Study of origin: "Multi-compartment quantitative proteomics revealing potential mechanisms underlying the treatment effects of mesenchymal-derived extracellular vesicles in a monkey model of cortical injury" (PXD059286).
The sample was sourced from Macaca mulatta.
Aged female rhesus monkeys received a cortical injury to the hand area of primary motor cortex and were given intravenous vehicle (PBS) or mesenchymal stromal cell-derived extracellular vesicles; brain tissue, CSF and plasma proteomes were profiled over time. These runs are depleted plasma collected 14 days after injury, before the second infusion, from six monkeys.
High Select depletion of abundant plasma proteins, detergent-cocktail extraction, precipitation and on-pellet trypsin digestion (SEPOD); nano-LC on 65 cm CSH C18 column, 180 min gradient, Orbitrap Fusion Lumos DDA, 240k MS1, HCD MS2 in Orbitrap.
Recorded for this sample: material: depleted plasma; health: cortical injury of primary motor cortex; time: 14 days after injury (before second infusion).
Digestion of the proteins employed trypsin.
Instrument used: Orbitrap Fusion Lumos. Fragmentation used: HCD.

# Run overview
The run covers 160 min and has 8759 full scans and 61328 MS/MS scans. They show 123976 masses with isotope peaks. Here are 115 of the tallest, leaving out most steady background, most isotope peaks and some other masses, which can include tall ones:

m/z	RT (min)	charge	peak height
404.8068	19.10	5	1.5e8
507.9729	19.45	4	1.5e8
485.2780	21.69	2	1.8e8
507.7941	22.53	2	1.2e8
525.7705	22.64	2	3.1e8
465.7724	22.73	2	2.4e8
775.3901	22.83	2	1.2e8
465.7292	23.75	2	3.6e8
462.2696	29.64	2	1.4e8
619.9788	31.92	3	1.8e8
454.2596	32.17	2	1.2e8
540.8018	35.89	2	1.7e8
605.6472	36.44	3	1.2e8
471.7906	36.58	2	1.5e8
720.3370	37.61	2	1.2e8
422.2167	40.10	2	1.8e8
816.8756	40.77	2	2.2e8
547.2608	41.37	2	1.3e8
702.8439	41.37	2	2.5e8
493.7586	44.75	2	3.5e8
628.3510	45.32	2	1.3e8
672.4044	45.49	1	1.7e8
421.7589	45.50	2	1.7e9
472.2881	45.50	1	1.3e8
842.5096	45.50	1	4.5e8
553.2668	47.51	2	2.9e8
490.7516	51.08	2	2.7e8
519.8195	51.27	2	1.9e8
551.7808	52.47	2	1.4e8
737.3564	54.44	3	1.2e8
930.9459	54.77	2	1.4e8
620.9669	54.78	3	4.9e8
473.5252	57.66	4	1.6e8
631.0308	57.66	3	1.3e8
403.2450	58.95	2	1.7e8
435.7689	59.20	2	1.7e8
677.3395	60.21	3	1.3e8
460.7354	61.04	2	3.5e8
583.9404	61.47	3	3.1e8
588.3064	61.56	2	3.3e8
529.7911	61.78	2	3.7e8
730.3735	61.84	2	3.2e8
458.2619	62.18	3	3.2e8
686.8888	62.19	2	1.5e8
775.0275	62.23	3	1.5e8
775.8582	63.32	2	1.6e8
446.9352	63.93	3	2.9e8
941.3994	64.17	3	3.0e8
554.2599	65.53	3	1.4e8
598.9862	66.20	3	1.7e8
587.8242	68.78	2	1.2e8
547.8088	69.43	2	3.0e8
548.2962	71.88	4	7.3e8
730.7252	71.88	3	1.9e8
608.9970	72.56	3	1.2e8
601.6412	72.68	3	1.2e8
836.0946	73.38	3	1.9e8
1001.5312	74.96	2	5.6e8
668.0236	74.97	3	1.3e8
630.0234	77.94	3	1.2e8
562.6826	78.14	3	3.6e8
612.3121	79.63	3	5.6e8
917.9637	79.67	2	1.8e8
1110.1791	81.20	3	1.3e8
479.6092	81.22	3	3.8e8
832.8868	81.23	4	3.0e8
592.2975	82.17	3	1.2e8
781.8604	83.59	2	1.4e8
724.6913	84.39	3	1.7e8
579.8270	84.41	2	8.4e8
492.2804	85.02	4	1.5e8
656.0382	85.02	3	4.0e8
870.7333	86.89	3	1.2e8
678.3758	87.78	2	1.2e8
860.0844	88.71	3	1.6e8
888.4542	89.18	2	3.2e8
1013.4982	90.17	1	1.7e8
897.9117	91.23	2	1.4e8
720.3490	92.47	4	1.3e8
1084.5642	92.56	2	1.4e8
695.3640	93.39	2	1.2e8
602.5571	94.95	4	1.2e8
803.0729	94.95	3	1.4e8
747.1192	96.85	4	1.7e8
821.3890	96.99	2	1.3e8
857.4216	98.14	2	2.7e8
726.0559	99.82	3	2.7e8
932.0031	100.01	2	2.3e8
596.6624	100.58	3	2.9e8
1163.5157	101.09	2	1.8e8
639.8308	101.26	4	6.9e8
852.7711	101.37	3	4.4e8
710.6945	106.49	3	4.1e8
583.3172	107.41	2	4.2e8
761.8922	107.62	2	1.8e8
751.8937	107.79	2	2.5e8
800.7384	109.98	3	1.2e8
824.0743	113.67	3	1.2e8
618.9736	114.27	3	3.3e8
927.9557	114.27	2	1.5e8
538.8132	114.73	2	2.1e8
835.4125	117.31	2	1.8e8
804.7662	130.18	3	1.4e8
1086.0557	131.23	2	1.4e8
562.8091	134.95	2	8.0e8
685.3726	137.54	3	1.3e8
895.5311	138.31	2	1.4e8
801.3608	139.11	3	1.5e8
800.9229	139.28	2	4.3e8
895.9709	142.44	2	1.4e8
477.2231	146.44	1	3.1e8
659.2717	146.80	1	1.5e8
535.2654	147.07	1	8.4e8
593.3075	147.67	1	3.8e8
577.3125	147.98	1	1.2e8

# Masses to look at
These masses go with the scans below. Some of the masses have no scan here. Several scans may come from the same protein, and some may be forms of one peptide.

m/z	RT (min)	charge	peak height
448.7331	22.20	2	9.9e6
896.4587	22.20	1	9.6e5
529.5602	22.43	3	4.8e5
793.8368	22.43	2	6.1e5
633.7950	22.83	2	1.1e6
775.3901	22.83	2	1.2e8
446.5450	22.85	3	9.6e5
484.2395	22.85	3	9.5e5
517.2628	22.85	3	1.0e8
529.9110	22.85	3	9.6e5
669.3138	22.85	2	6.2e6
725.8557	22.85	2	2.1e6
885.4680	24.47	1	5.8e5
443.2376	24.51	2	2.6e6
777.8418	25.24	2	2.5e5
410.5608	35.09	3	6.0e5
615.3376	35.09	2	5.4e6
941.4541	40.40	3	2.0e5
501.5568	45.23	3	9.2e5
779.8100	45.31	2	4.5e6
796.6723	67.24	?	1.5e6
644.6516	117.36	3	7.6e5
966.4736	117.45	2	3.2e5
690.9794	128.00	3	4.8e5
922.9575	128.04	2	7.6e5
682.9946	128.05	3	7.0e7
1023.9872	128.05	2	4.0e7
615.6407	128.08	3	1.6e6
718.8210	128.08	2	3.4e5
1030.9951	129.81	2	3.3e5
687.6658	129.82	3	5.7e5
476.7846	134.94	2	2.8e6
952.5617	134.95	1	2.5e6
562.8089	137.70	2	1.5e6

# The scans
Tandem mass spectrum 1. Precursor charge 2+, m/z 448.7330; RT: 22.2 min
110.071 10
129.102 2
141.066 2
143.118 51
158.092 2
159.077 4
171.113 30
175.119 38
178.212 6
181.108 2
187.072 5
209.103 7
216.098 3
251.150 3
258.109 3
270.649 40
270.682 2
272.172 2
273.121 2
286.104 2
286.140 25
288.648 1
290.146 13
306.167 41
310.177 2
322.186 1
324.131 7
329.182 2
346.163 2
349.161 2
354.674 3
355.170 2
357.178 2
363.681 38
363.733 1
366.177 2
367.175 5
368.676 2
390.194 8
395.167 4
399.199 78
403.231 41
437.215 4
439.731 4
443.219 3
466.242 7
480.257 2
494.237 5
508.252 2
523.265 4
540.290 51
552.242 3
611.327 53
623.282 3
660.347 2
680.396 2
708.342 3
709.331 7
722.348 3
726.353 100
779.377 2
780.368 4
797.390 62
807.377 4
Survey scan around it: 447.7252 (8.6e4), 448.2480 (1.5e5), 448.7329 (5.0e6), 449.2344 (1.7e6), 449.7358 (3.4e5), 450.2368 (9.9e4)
Peptide: VADAHLDR
Probability correct: 99%
Could also be: none
Source protein: Histidine-rich glycoprotein (EGK_11809, G7MJ28)
Fragment ions:
  726.353 y6+
  399.199 y7++
  797.390 y7+
  611.327 y5+
  540.290 y4+
  143.118 a2+
  403.231 y3+
  306.167 y5++
  270.649 y4++
  363.681 y6++
  175.119 y1+
  171.113 b2+
  286.140 b3+
  290.146 y2+
  110.071 H immonium
  390.194 y7-H2O++
  209.103 internal AH
  324.131 internal DAH
  466.242 a5+
  709.331 y6-NH3+
  494.237 b5+
  187.072 internal AD
  523.265 y4-NH3+
  395.167 internal ADAH
  437.215 internal DAHL
  780.368 y7-NH3+
  439.731 prec-H2O++
  159.077 internal AD-CO
  708.342 y6-H2O+
  251.150 internal HL
  258.109 internal ADA
  354.674 y6-H2O++
  722.348 b7+
  779.377 y7-H2O+
  355.170 y6-NH3++
  357.178 b4+
  366.177 internal HLD
  273.121 y2-NH3+
  329.182 a4+
  181.108 internal AH-CO
  158.092 y1-NH3+
  322.186 internal AHL

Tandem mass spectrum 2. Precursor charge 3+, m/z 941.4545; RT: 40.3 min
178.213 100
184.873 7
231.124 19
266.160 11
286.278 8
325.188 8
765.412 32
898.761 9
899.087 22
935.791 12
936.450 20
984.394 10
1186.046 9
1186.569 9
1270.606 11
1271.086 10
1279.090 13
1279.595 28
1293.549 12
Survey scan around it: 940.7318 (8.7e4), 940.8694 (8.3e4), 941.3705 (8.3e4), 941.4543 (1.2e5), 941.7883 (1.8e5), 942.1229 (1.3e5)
Peptide: KHWNEC[+57.0215]EPPDSRRPSEIVIGQC[+57.0215]K
Probability correct: 60%
Could also be: none
Source protein: Histidine-rich glycoprotein (EGK_11809, G7MJ28), if the peptide is right
Fragment ions:
  765.412 y13++
  1279.595 y21++ isotope
  1279.090 y21++
  266.160 b2+
  984.394 b7+
  1186.046 y20++

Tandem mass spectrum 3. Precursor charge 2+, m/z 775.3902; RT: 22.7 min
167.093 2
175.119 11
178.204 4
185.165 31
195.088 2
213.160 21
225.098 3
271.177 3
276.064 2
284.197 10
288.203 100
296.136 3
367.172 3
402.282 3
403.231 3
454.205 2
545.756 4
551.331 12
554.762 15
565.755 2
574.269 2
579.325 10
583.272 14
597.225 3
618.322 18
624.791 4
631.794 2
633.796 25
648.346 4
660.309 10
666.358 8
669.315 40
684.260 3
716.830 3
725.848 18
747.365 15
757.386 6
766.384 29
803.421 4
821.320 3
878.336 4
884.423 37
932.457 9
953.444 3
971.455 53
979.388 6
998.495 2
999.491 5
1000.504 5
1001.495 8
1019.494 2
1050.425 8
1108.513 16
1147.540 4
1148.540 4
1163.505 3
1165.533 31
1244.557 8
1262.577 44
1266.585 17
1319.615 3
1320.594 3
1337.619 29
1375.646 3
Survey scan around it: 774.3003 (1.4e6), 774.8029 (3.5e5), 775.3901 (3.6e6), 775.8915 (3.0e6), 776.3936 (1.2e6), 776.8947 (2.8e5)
Peptide: VIATGHSHESQDLR
Probability correct: 99%
Could also be: none
Source protein: Histidine-rich glycoprotein (EGK_11809, G7MJ28)
Fragment ions:
  288.203 y2+
  971.455 y8+
  1262.577 b12+
  669.315 y12++
  884.423 y7+
  1165.533 y10+
  185.165 a2+
  1337.619 y12+
  766.384 prec-H2O++
  633.796 y11++
  213.160 b2+
  618.322 y5+
  1266.585 y11+
  1108.513 y9+
  747.365 y6+
  554.762 y9++
  583.272 y10++
  551.331 a6+
  175.119 y1+
  284.197 b3+
  579.325 b6+
  660.309 y12-H2O++
  932.457 b9+
  666.358 b7+
  1244.557 b12-H2O+
  545.756 y9-H2O++
  803.421 b8+
  624.791 y11-H2O++
  1148.540 b11+ isotope
  1147.540 b11+
  648.346 b7-H2O+
  225.098 internal HS
  403.231 y3+
  296.136 internal TGH
  1320.594 y12-NH3+
  1319.615 y12-H2O+
  271.177 y2-NH3+
  953.444 y8-H2O+
  367.172 internal ATGH
  167.093 internal GH-CO
  195.088 internal GH
  1019.494 b10+
  631.794 b12++

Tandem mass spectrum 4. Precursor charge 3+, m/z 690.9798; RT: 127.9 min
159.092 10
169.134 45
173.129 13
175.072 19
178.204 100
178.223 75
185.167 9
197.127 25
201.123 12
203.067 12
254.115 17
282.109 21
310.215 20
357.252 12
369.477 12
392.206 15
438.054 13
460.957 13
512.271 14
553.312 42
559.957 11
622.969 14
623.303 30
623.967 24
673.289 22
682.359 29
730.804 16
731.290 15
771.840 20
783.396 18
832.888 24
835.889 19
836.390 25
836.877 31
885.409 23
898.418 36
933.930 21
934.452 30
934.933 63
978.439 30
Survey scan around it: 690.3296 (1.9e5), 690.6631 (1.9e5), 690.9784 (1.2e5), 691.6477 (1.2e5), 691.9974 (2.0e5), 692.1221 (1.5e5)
Peptide: DSPVLVDFFEDTESYRK plus an aluminium ion in place of three protons (+23.958 Da), site not determined
Probability correct: 90%
Could also be: none
Source protein: Histidine-rich glycoprotein (EGK_11809, G7MJ28)
Fragment ions:
  934.933 y15++
  553.312 y4+
  898.418 y7+
  836.877 y13++
  978.439 y16++
  682.359 y5+
  673.289 y10++
  282.109 b3-H2O+
  310.215 internal PVL
  175.072 a2+
  783.396 y6+
  730.804 y11++
  392.206 y6++
  512.271 b5+
  203.067 b2+

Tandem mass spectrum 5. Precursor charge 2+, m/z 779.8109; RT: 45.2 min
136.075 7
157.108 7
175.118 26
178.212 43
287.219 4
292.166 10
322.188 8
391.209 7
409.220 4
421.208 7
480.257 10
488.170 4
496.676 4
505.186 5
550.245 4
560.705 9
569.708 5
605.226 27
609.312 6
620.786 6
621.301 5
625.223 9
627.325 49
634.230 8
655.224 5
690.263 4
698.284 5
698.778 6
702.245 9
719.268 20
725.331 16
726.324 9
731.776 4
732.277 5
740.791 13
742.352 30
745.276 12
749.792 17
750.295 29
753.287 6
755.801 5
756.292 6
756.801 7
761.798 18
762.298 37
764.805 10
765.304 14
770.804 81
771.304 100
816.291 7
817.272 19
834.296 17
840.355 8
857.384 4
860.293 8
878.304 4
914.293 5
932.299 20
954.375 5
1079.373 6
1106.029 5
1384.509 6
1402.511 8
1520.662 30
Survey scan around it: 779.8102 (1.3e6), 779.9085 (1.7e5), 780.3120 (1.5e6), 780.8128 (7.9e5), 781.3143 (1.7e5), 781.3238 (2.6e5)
Peptide: unidentified

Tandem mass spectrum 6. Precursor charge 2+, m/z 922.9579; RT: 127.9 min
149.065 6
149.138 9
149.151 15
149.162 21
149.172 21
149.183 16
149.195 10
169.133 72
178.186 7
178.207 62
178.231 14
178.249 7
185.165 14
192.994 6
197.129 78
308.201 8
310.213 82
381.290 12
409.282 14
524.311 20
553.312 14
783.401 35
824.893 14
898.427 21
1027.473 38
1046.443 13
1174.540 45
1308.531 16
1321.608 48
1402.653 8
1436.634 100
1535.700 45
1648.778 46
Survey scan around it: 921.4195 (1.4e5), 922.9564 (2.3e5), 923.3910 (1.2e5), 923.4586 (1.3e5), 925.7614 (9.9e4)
Relative to scan 4, this peptide measures about 226.02 Da lighter. The two peak together, so the shorter may have broken off the longer in the ion source. Shared peaks include that scan's y4+, y6+ and y7+.
Peptide: PVLVDFFEDTESYRK
Probability correct: 99%
Could also be: none
Source protein: Histidine-rich glycoprotein (EGK_11809, G7MJ28)
Fragment ions:
  1436.634 y11+
  310.213 b3+
  197.129 b2+
  169.133 a2+
  1321.608 y10+
  1648.778 y13+
  1174.540 y9+
  1535.700 y12+
  1027.473 y8+
  783.401 y6+
  898.427 y7+
  524.311 b5+
  409.282 b4+
  553.312 y4+
  824.893 y13++
  381.290 a4+

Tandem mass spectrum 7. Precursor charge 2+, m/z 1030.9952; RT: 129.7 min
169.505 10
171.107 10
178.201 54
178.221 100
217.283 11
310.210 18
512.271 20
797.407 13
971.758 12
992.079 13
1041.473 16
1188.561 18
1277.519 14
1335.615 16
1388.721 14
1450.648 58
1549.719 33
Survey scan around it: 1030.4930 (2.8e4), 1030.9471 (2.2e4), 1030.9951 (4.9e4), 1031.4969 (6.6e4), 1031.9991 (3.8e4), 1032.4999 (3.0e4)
Peptide: DSPVLVDFFEDTESYR[+14.0157]K
Probability correct: 30%
Could also be: DSPVLVDFFEDTE[+14.0157]SYRK (prob. 5%)
Source protein: Histidine-rich glycoprotein (EGK_11809, G7MJ28), if the peptide is right
Fragment ions (first sequence):
  1450.648 y11+
  1549.719 y12+
  512.271 b5+
  1188.561 y9+
  310.210 internal PVL
  1041.473 y8+
  1335.615 y10+
  797.407 y6+

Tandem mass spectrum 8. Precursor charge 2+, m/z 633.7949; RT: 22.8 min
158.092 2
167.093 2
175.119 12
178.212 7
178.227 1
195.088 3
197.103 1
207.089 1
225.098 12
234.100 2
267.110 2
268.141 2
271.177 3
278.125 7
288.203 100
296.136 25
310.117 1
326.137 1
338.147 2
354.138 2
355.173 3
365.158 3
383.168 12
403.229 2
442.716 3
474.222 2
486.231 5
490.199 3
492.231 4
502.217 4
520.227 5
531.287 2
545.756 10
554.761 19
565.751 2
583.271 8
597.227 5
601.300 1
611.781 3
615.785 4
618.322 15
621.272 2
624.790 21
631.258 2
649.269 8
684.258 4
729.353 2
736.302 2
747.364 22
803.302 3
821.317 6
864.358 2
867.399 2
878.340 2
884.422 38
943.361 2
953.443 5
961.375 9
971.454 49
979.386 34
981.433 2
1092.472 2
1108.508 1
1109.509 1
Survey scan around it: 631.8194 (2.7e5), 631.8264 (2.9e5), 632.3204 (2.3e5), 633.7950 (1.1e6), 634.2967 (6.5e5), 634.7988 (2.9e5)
Compared with scan 3, this peptide measures about 283.19 Da lighter. The two peak together, so the shorter may have broken off the longer in the ion source. The peaks in common include that scan's y3+, y5+, y6+, y7+, y8+, y9+, y9++ and y10++. Shifted by that mass: scan 3's b6+ to 296.136 (b3+ here), b7+ to 383.168 (b4+ here), b8+ to 520.227 (b5+ here), b9+ to 649.269 (b6+ here), b10+ to 736.302 (b7+ here).
Peptide: TGHSHESQDLR
Probability correct: 99%
Could also be: none
Source protein: Histidine-rich glycoprotein (EGK_11809, G7MJ28)
Fragment ions:
  288.203 y2+
  971.454 y8+
  884.422 y7+
  979.386 b9+
  296.136 b3+
  747.364 y6+
  624.790 prec-H2O++
  554.761 y9++
  618.322 y5+
  175.119 y1+
  225.098 internal HS
  383.168 b4+
  545.756 y9-H2O++
  961.375 b9-H2O+
  649.269 b6+
  583.271 y10++
  278.125 b3-H2O+
  520.227 b5+
  953.443 y8-H2O+
  486.231 y8++
  492.231 a5+
  502.217 b5-H2O+
  365.158 b4-H2O+
  442.716 y7++
  490.199 b9++
  271.177 y2-NH3+
  195.088 internal GH
  355.173 a4+
  729.353 y6-H2O+
  867.399 y7-NH3+
  531.287 y4+
  158.092 y1-NH3+
  268.141 a3+
  1092.472 b10+
  621.272 a6+
  267.110 internal HE
  864.358 b8+
  403.229 y3+
  631.258 b6-H2O+
  354.138 internal SHE
  167.093 internal GH-CO
  736.302 b7+
  197.103 internal HS-CO
  601.300 y5-NH3+
  207.089 internal HS-H2O
  1109.509 y9+ isotope
  1108.508 y9+

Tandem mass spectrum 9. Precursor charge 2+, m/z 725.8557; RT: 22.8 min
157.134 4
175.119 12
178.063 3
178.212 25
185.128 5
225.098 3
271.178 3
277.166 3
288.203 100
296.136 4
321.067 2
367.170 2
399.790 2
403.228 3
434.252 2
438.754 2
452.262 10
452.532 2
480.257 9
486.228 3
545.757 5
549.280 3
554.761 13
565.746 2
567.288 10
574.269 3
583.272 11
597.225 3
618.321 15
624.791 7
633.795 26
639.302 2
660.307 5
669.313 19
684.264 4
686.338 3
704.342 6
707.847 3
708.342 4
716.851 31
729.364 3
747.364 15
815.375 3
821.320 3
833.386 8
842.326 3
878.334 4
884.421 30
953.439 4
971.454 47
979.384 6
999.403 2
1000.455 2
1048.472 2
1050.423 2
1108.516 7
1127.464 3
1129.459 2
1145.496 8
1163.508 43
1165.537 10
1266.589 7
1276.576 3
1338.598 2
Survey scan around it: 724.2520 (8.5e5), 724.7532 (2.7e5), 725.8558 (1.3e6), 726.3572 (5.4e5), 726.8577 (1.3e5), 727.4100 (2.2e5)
Compared with scan 3, the neutral mass is about 99.07 Da lighter. The two peak together, so the shorter may have broken off the longer in the ion source. Shared peaks include that scan's y8+, y9+, y9++, y10+, y10++, y11+, y11++ and y12++. Moved by the same mass: that scan's b3+ to 185.128 (b2+ here), b6+ to 480.257 (b5+ here), b7+ to 567.288 (b6+ here), b8+ to 704.342 (b7+ here), b9+ to 833.386 (b8+ here).
Peptide: IATGHSHESQDLR
Probability correct: 99%
Could also be: none
Source protein: Histidine-rich glycoprotein (EGK_11809, G7MJ28)
Fragment ions:
  288.203 y2+
  971.454 y8+
  1163.508 b11+
  716.851 prec-H2O++
  884.421 y7+
  633.795 y11++
  669.313 y12++
  618.321 y5+
  747.364 y6+
  554.761 y9++
  175.119 y1+
  583.272 y10++
  567.288 b6+
  452.262 a5+
  1165.537 y10+
  480.257 b5+
  1145.496 b11-H2O+
  833.386 b8+
  1266.589 y11+
  1108.516 y9+
  624.791 y11-H2O++
  704.342 b7+
  185.128 b2+
  660.307 y12-H2O++
  545.757 y9-H2O++
  296.136 internal TGH
  157.134 a2+
  953.439 y8-H2O+
  403.228 y3+
  686.338 b7-H2O+
  271.178 y2-NH3+
  225.098 internal HS
  486.228 y8++
  574.269 y10-H2O++
  815.375 b8-H2O+
  549.280 b6-H2O+
  1048.472 b10+
  367.170 internal ATGH

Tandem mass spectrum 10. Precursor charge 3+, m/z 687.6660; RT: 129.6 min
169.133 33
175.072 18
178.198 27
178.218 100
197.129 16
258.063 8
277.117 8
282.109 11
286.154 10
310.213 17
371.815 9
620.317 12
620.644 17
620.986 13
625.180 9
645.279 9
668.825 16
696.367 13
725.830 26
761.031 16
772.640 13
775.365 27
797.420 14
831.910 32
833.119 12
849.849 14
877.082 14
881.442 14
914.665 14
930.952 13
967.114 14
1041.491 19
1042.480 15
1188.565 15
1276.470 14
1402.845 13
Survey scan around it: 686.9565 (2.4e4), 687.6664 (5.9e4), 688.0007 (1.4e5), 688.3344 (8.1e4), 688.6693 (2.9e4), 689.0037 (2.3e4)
Peptide: DSPVLVDFFEDTESYR[+14.0157]K
Probability correct: 70%
Could also be: DSPVLVDFFEDTE[+14.0157]SYRK (prob. 15%)
Source protein: Histidine-rich glycoprotein (EGK_11809, G7MJ28)
Fragment ions (first sequence):
  831.910 y13++
  775.365 y12++
  725.830 y11++
  1041.491 y8+
  175.072 a2+
  310.213 internal PVL
  1188.565 y9+
  881.442 y14++
  797.420 y6+
  696.367 y5+
  620.317 y15+++
  282.109 b3-H2O+

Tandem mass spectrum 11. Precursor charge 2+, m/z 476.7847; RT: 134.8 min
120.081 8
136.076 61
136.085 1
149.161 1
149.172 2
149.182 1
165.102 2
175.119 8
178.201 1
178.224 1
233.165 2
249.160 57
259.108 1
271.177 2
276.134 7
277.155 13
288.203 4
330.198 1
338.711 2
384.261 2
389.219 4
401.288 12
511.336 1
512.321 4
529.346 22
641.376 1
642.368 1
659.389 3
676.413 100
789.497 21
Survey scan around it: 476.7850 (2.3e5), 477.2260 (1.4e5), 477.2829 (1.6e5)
Peptide: YLFQLLR
Probability correct: 99%
Could also be: none
Source protein: Histidine-rich glycoprotein (EGK_11809, G7MJ28)
Fragment ions:
  676.413 y5+
  136.076 Y immonium
  249.160 a2+
  529.346 y4+
  789.497 y6+
  277.155 b2+
  401.288 y3+
  120.081 F immonium
  175.119 y1+
  276.134 internal FQ
  389.219 internal LFQ
  288.203 y2+
  512.321 y4-NH3+
  659.389 y5-NH3+
  384.261 y3-NH3+
  338.711 y5++
  271.177 y2-NH3+
  330.198 y5-NH3++
  511.336 y4-H2O+

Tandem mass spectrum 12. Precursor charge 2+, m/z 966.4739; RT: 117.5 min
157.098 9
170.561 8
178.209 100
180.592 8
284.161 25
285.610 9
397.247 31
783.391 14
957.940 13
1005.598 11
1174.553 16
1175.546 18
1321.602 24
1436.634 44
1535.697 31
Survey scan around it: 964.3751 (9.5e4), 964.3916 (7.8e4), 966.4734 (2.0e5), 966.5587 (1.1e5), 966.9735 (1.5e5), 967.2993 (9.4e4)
Relative to scan 6, this peptide measures about 87.03 Da heavier. Recurring here: scan 6's y6+, y9+, y10+, y11+ and y12+. Shifted by that mass: scan 6's b2+ to 284.161 (b3+ here), b3+ to 397.247 (b4+ here).
Peptide: SPVLVDFFEDTESYRK
Probability correct: 90%
Could also be: none
Source protein: Histidine-rich glycoprotein (EGK_11809, G7MJ28)
Fragment ions:
  1436.634 y11+
  1535.697 y12+
  397.247 b4+
  284.161 b3+
  1321.602 y10+
  1175.546 y9+ isotope
  1174.553 y9+
  783.391 y6+
  157.098 a2+

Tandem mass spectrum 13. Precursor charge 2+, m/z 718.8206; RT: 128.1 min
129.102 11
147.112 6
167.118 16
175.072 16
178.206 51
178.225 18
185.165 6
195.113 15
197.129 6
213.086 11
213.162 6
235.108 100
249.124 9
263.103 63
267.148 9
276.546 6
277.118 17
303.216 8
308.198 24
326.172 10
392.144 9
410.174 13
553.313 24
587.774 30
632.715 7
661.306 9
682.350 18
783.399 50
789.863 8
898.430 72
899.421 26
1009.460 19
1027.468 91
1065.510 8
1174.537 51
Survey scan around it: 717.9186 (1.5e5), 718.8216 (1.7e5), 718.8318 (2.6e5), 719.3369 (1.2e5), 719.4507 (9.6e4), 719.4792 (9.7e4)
Against scan 6, this peptide measures about 408.27 Da lighter. Recurring here: that scan's y4+, y6+, y7+, y8+ and y9+.
Peptide: DFFEDTESYRK
Probability correct: 99%
Could also be: none
Source protein: Histidine-rich glycoprotein (EGK_11809, G7MJ28)
Fragment ions:
  235.108 a2+
  1027.468 y8+
  898.430 y7+
  263.103 b2+
  1174.537 y9+
  783.399 y6+
  587.774 y9++
  553.313 y4+
  1009.460 y8-H2O+
  682.350 y5+
  277.118 internal FE
  410.174 b3+
  129.102 y1-H2O+
  661.306 y10++
  392.144 internal FED
  249.124 internal FE-CO
  303.216 y2+
  147.112 y1+

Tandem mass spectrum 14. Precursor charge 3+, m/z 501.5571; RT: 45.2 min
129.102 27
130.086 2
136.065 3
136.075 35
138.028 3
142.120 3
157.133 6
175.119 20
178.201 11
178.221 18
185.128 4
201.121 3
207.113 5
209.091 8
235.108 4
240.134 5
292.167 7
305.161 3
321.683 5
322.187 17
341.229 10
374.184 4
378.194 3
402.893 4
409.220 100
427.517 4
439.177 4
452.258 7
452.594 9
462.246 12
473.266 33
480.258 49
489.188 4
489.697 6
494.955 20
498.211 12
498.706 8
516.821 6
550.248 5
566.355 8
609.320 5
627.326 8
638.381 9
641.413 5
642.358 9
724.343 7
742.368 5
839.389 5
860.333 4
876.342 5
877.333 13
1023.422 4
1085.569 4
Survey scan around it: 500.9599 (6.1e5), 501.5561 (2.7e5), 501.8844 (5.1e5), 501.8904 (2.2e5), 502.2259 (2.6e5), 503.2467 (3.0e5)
Peptide: YKEENDD[-18.0106]FASFR
Probability correct: 80%
Could also be: YKEEND[-18.0106]DFASFR (prob. 5%)
Source protein: Histidine-rich glycoprotein (EGK_11809, G7MJ28)
Fragment ions (first sequence):
  409.220 y3+
  480.258 y4+
  136.075 Y immonium
  175.119 y1+
  322.187 y2+
  462.246 y4-H2O+
  627.326 y5+
  292.167 b2+
  724.343 y6+
  207.113 internal SF-CO
  876.342 b7+
  609.320 y5-H2O+
  550.248 b4+
  235.108 internal SF
  1023.422 b8+
  305.161 y2-NH3+

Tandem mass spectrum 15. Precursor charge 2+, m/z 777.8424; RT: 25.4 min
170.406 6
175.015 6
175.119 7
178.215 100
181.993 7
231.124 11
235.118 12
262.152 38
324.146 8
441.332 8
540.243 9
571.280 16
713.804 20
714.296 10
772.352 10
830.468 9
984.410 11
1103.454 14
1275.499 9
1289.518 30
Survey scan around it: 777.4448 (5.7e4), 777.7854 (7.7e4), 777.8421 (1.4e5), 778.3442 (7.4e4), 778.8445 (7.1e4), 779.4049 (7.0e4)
Peptide: KHWNEC[+57.0215]EPPDSR
Probability correct: 99%
Could also be: none
Source protein: Histidine-rich glycoprotein (EGK_11809, G7MJ28)
Fragment ions:
  262.152 y2+
  1289.518 y10+
  713.804 y11++
  571.280 y5+
  1103.454 y9+
  984.410 b7+
  1275.499 b10-H2O+
  324.146 internal HW
  175.119 y1+

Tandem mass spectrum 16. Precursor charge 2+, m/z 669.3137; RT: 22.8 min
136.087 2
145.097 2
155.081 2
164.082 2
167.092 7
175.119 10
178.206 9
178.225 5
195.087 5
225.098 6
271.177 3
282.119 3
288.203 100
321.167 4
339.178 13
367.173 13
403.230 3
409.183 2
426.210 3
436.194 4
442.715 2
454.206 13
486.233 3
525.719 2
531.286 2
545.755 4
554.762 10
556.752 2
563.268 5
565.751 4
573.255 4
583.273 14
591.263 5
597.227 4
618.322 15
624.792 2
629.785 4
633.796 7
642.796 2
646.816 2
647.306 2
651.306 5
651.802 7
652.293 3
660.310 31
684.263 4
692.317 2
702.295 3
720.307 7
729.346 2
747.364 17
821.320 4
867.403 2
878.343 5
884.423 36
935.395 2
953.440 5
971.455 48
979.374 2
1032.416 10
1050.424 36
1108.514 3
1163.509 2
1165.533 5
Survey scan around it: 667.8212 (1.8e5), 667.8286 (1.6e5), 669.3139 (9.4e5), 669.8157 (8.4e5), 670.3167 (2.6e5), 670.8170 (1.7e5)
Relative to scan 8, the neutral mass is about 71.04 Da heavier. The two peak together, so the shorter may have broken off the longer in the ion source. Shared peaks include that scan's y6+, y7+, y7++, y8+, y8++, y9+, y9++ and y10++. Moved by the same mass: scan 8's b3+ to 367.173 (b4+ here), b4+ to 454.206 (b5+ here), b5+ to 591.263 (b6+ here), b6+ to 720.307 (b7+ here), b8+ to 935.395 (b9+ here).
Peptide: ATGHSHESQDLR
Probability correct: 99%
Could also be: none
Source protein: Histidine-rich glycoprotein (EGK_11809, G7MJ28)
Fragment ions:
  288.203 y2+
  971.455 y8+
  1050.424 b10+
  884.423 y7+
  660.310 prec-H2O++
  747.364 y6+
  618.322 y5+
  583.273 y10++
  339.178 a4+
  367.173 b4+
  454.206 b5+
  175.119 y1+
  554.762 y9++
  1032.416 b10-H2O+
  720.307 b7+
  633.796 y11++
  167.092 internal GH-CO
  225.098 internal HS
  591.263 b6+
  195.087 internal GH
  953.440 y8-H2O+
  1165.533 y10+
  563.268 a6+
  573.255 b6-H2O+
  436.194 b5-H2O+
  545.755 y9-H2O++
  426.210 a5+
  271.177 y2-NH3+
  282.119 internal GHS
  403.230 y3+
  702.295 b7-H2O+
  486.233 y8++
  1108.514 y9+
  624.792 y11-H2O++
  867.403 y7-NH3+
  442.715 y7++
  935.395 b9+
  531.286 y4+
  525.719 b10++
  1163.509 b11+
  155.081 b2-H2O+
  145.097 a2+

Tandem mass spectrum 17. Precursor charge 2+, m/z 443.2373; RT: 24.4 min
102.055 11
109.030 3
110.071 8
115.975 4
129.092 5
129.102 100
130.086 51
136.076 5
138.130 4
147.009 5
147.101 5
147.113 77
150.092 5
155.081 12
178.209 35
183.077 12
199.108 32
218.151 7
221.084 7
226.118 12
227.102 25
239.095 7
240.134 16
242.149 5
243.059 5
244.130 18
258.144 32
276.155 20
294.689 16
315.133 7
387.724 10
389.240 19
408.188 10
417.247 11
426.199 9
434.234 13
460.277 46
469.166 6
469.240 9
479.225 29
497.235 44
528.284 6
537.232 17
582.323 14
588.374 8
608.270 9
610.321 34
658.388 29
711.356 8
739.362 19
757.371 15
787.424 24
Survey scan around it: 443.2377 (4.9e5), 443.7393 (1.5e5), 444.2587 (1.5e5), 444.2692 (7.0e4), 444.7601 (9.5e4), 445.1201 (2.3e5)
Peptide: [-17.0265]-QADKALEK
Probability correct: 99%
Could also be: none
Source protein: Histidine-rich glycoprotein (EGK_11809, G7MJ28)
Fragment ions:
  129.102 y1-H2O+
  147.113 y1+
  130.086 y1-NH3+
  460.277 y4+
  497.235 b5+
  610.321 b6+
  258.144 y2-H2O+
  479.225 b5-H2O+
  276.155 y2+
  739.362 b7+
  389.240 y3+
  244.130 internal DK
  294.689 y5++
  582.323 a6+
  434.234 prec-H2O++
  183.077 b2+
  155.081 a2+
  102.055 E immonium
  408.188 b4-H2O+
  387.724 y7++
  469.240 a5+
  426.199 b4+
  588.374 y5+

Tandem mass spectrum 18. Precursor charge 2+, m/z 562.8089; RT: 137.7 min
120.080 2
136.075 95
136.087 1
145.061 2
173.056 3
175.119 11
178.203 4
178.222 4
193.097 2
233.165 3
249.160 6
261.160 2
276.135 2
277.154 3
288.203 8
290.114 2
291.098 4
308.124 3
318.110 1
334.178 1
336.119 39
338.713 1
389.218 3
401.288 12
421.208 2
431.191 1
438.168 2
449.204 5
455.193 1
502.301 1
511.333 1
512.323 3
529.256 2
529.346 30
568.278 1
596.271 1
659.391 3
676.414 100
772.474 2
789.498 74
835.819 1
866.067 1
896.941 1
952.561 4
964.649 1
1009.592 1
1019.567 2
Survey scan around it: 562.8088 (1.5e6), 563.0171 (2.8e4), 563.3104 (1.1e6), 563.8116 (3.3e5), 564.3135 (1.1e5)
Against scan 11, the neutral mass is about 172.05 Da heavier. Recurring here: scan 11's y1+, y2+, y3+, y4+, y5+, y5++ and y6+. Moved by the same mass: scan 11's b2+ to 449.204 (b4+ here).
Peptide: DGYLFQLLR
Probability correct: 99%
Could also be: none
Source protein: Histidine-rich glycoprotein (EGK_11809, G7MJ28)
Fragment ions:
  676.414 y5+
  136.075 Y immonium
  789.498 y6+
  336.119 b3+
  529.346 y4+
  401.288 y3+
  175.119 y1+
  288.203 y2+
  249.160 internal YL-CO
  449.204 b4+
  952.561 y7+
  233.165 internal LF-CO
  173.056 b2+
  659.391 y5-NH3+
  308.124 a3+
  389.218 internal LFQ
  512.323 y4-NH3+
  277.154 internal YL
  772.474 y6-NH3+
  120.080 F immonium
  276.135 internal FQ
  145.061 a2+
  261.160 internal LF
  421.208 a4+
  338.713 y5++
  511.333 y4-H2O+
  334.178 internal GYL
  318.110 b3-H2O+
  568.278 a5+
  431.191 b4-H2O+
  502.301 internal LFQL
  1009.592 y8+
  596.271 b5+

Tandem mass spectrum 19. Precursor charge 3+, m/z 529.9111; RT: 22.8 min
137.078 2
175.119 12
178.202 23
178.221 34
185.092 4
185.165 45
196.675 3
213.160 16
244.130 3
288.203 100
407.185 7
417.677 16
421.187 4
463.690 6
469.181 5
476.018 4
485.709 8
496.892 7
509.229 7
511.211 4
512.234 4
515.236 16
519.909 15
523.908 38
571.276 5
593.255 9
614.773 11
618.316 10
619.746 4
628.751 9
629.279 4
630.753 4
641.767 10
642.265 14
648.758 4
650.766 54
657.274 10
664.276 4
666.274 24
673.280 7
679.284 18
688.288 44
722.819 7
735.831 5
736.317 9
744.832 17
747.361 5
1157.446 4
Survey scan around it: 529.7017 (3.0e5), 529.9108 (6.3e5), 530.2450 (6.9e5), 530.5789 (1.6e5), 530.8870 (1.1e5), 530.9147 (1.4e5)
Peptide: none found

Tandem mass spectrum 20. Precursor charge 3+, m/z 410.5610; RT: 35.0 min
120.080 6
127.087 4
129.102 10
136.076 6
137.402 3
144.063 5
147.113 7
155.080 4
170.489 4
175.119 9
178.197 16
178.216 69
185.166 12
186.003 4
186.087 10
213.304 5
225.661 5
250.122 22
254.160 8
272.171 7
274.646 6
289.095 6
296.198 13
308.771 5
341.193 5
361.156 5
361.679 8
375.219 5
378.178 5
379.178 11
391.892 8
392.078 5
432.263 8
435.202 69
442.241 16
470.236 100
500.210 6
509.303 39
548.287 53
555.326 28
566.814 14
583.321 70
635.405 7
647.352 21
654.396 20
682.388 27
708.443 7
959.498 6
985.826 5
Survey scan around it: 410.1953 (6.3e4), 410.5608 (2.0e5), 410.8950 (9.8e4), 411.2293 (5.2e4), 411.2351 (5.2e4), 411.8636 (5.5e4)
Peptide: RPSEIVIGQCK
Probability correct: 99%
Could also be: none
Source protein: Histidine-rich glycoprotein (EGK_11809, G7MJ28)
Fragment ions:
  470.236 b4+
  583.321 b5+
  435.202 y4+
  548.287 y5+
  555.326 a5+
  682.388 b6+
  250.122 y2+
  647.352 y6+
  654.396 a6+
  442.241 a4+
  129.102 y1-H2O+
  186.087 internal GQ
  254.160 b2+
  147.113 y1+
  274.646 y5++
  289.095 internal GQC
  378.178 y3+
  341.193 b3+
  361.156 y3-NH3+

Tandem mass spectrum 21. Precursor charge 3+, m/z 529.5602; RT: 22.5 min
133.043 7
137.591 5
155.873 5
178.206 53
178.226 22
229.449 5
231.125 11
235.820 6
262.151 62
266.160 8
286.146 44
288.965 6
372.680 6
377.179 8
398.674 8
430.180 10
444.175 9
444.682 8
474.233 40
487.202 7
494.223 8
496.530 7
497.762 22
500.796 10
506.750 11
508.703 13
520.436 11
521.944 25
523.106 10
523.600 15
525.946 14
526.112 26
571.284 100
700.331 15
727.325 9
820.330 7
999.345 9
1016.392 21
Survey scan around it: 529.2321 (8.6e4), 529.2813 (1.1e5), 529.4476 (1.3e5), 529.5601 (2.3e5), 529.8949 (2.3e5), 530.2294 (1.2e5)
Relative to scan 15, the neutral mass is about 31.99 Da heavier. The peaks in common include scan 15's y2+ and y5+. Shifted by that mass: that scan's b7+ to 1016.392.
Peptide: KHW[+31.9898]NEC[+57.0215]EPPDSR
Probability correct: 85%
Could also be: none
Source protein: Histidine-rich glycoprotein (EGK_11809, G7MJ28)
Fragment ions:
  571.284 y5+
  262.151 y2+
  286.146 y5++
  474.233 y4+
  1016.392 b7+
  700.331 y6+
  508.703 b7++
  444.175 b6++
  727.325 b5+
  266.160 b2+
  377.179 y3+
  133.043 C(cam) immonium

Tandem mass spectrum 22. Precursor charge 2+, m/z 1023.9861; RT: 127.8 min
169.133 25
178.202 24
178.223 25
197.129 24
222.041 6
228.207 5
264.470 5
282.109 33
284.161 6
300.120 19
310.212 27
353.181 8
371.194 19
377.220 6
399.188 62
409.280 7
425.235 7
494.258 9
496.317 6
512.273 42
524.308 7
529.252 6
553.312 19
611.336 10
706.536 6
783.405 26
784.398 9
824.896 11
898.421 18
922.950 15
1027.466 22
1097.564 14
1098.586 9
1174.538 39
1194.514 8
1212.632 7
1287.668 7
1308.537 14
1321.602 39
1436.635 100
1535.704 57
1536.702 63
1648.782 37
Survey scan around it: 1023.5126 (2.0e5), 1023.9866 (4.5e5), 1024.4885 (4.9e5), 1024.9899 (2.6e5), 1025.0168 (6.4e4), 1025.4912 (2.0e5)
Compared with scan 4, the neutral mass is about 23.96 Da lighter. Recurring here: that scan's b5+, y4+, y6+ and y7+. Moved by the same mass, divided by the ion's charge: that scan's y13++ to 824.896, y15++ to 922.950.
Peptide: DSPVLVDFFEDTESYRK
Probability correct: 99%
Could also be: none
Source protein: Histidine-rich glycoprotein (EGK_11809, G7MJ28)
Fragment ions:
  1436.635 y11+
  1536.702 y12+ isotope
  399.188 b4+
  1535.704 y12+
  512.273 b5+
  1321.602 y10+
  1174.538 y9+
  1648.782 y13+
  282.109 b3-H2O+
  310.212 internal PVL
  783.405 y6+
  169.133 internal PV-CO
  197.129 internal PV
  1027.466 y8+
  371.194 a4+
  553.312 y4+
  300.120 b3+
  898.421 y7+
  922.950 y15++
  824.896 y13++
  611.336 b6+
  494.258 b5-H2O+
  524.308 internal PVLVD
  409.280 internal PVLV
  284.161 internal SPV

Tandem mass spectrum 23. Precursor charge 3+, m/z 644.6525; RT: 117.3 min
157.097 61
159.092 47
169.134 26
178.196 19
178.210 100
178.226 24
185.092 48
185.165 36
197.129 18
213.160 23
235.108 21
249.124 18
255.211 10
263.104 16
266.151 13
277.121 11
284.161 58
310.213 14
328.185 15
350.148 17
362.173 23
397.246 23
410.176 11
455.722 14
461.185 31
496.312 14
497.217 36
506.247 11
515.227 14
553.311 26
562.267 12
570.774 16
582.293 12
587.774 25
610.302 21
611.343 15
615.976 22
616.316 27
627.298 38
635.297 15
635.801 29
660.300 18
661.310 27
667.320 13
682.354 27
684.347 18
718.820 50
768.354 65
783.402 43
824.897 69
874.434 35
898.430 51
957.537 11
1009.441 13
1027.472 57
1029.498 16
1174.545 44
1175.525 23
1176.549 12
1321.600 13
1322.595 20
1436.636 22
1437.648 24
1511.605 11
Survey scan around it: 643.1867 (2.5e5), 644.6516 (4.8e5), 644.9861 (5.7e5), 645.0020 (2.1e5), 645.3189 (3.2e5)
Same neutral mass as scan 12, in a different charge state and at about the same time. Shared peaks include scan 12's b3+, b4+, y6+, y9+, y10+ and y11+.
Peptide: SPVLVDFFEDTESYRK
Probability correct: 99%
Could also be: none
Source protein: Histidine-rich glycoprotein (EGK_11809, G7MJ28)
Fragment ions:
  824.897 y13++
  768.354 y12++
  157.097 a2+
  284.161 b3+
  1027.472 y8+
  898.430 y7+
  718.820 y11++
  185.092 b2+
  1174.545 y9+
  783.402 y6+
  185.165 internal VL-CO
  874.434 y14++
  661.310 y10++
  682.354 y5+
  553.311 y4+
  169.134 internal PV-CO
  587.774 y9++
  1437.648 y11+ isotope
  362.173 internal VDF
  397.246 b4+
  213.160 internal VL
  1436.636 y11+
  235.108 internal DF-CO
  1322.595 y10+ isotope
  249.124 internal FE-CO
  197.129 internal PV
  263.104 internal DF
  328.185 internal LVD
  611.343 b6+
  310.213 internal PVL
  496.312 b5+
  1321.600 y10+
  266.151 b3-H2O+
  277.121 internal FE

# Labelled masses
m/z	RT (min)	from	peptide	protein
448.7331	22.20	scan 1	VADAHLDR	Histidine-rich glycoprotein (G7MJ28)
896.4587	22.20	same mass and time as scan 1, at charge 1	VADAHLDR	Histidine-rich glycoprotein (G7MJ28)
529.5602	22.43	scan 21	KHW[+31.9898]NEC[+57.0215]EPPDSR	Histidine-rich glycoprotein (G7MJ28)
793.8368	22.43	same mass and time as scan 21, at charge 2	KHW[+31.9898]NEC[+57.0215]EPPDSR	Histidine-rich glycoprotein (G7MJ28)
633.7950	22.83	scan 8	TGHSHESQDLR	Histidine-rich glycoprotein (G7MJ28)
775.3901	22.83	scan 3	VIATGHSHESQDLR	Histidine-rich glycoprotein (G7MJ28)
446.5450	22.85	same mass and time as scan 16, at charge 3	ATGHSHESQDLR	Histidine-rich glycoprotein (G7MJ28)
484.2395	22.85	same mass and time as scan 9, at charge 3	IATGHSHESQDLR	Histidine-rich glycoprotein (G7MJ28)
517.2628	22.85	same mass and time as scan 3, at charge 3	VIATGHSHESQDLR	Histidine-rich glycoprotein (G7MJ28)
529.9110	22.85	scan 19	not assigned	-
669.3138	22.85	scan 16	ATGHSHESQDLR	Histidine-rich glycoprotein (G7MJ28)
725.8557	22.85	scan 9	IATGHSHESQDLR	Histidine-rich glycoprotein (G7MJ28)
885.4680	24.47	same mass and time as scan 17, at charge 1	[-17.0265]-QADKALEK	Histidine-rich glycoprotein (G7MJ28)
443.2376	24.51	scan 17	[-17.0265]-QADKALEK	Histidine-rich glycoprotein (G7MJ28)
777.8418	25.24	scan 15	KHWNEC[+57.0215]EPPDSR	Histidine-rich glycoprotein (G7MJ28)
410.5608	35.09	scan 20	RPSEIVIGQCK	Histidine-rich glycoprotein (G7MJ28)
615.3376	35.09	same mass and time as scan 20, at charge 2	RPSEIVIGQCK	Histidine-rich glycoprotein (G7MJ28)
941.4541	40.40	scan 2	KHWNEC[+57.0215]EPPDSRRPSEIVIGQC[+57.0215]K (uncertain)	Histidine-rich glycoprotein (G7MJ28), if the peptide is right
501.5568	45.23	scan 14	YKEENDD[-18.0106]FASFR (site uncertain)	Histidine-rich glycoprotein (G7MJ28)
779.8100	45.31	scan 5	not assigned	-
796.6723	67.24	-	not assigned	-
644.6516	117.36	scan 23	SPVLVDFFEDTESYRK	Histidine-rich glycoprotein (G7MJ28)
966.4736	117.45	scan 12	SPVLVDFFEDTESYRK	Histidine-rich glycoprotein (G7MJ28)
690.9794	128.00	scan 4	DSPVLVDFFEDTESYRK, carrying an aluminium ion in place of three protons (+23.958 Da) at an undetermined site	Histidine-rich glycoprotein (G7MJ28)
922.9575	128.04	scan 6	PVLVDFFEDTESYRK	Histidine-rich glycoprotein (G7MJ28)
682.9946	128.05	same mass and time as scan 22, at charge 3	DSPVLVDFFEDTESYRK	Histidine-rich glycoprotein (G7MJ28)
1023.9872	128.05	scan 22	DSPVLVDFFEDTESYRK	Histidine-rich glycoprotein (G7MJ28)
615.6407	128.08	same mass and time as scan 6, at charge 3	PVLVDFFEDTESYRK	Histidine-rich glycoprotein (G7MJ28)
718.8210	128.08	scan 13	DFFEDTESYRK	Histidine-rich glycoprotein (G7MJ28)
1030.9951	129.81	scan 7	DSPVLVDFFEDTESYR[+14.0157]K (only a guess)	Histidine-rich glycoprotein (G7MJ28), if the peptide is right
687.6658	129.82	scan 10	DSPVLVDFFEDTESYR[+14.0157]K (site uncertain)	Histidine-rich glycoprotein (G7MJ28)
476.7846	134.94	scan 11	YLFQLLR	Histidine-rich glycoprotein (G7MJ28)
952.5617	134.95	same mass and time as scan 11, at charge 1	YLFQLLR	Histidine-rich glycoprotein (G7MJ28)
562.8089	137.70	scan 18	DGYLFQLLR	Histidine-rich glycoprotein (G7MJ28)

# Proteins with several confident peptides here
- Scans 1, 3, 4, 6, 8, 9, 10, 11, 12, 13, 14, 15, 16, 17, 18, 20, 21, 22 and 23: 15 peptides of Histidine-rich glycoprotein (EGK_11809, G7MJ28). These scans cover residues 44-60, 84-120 and 140-176 of its 520 residues. Scans 2 and 7 may belong here too.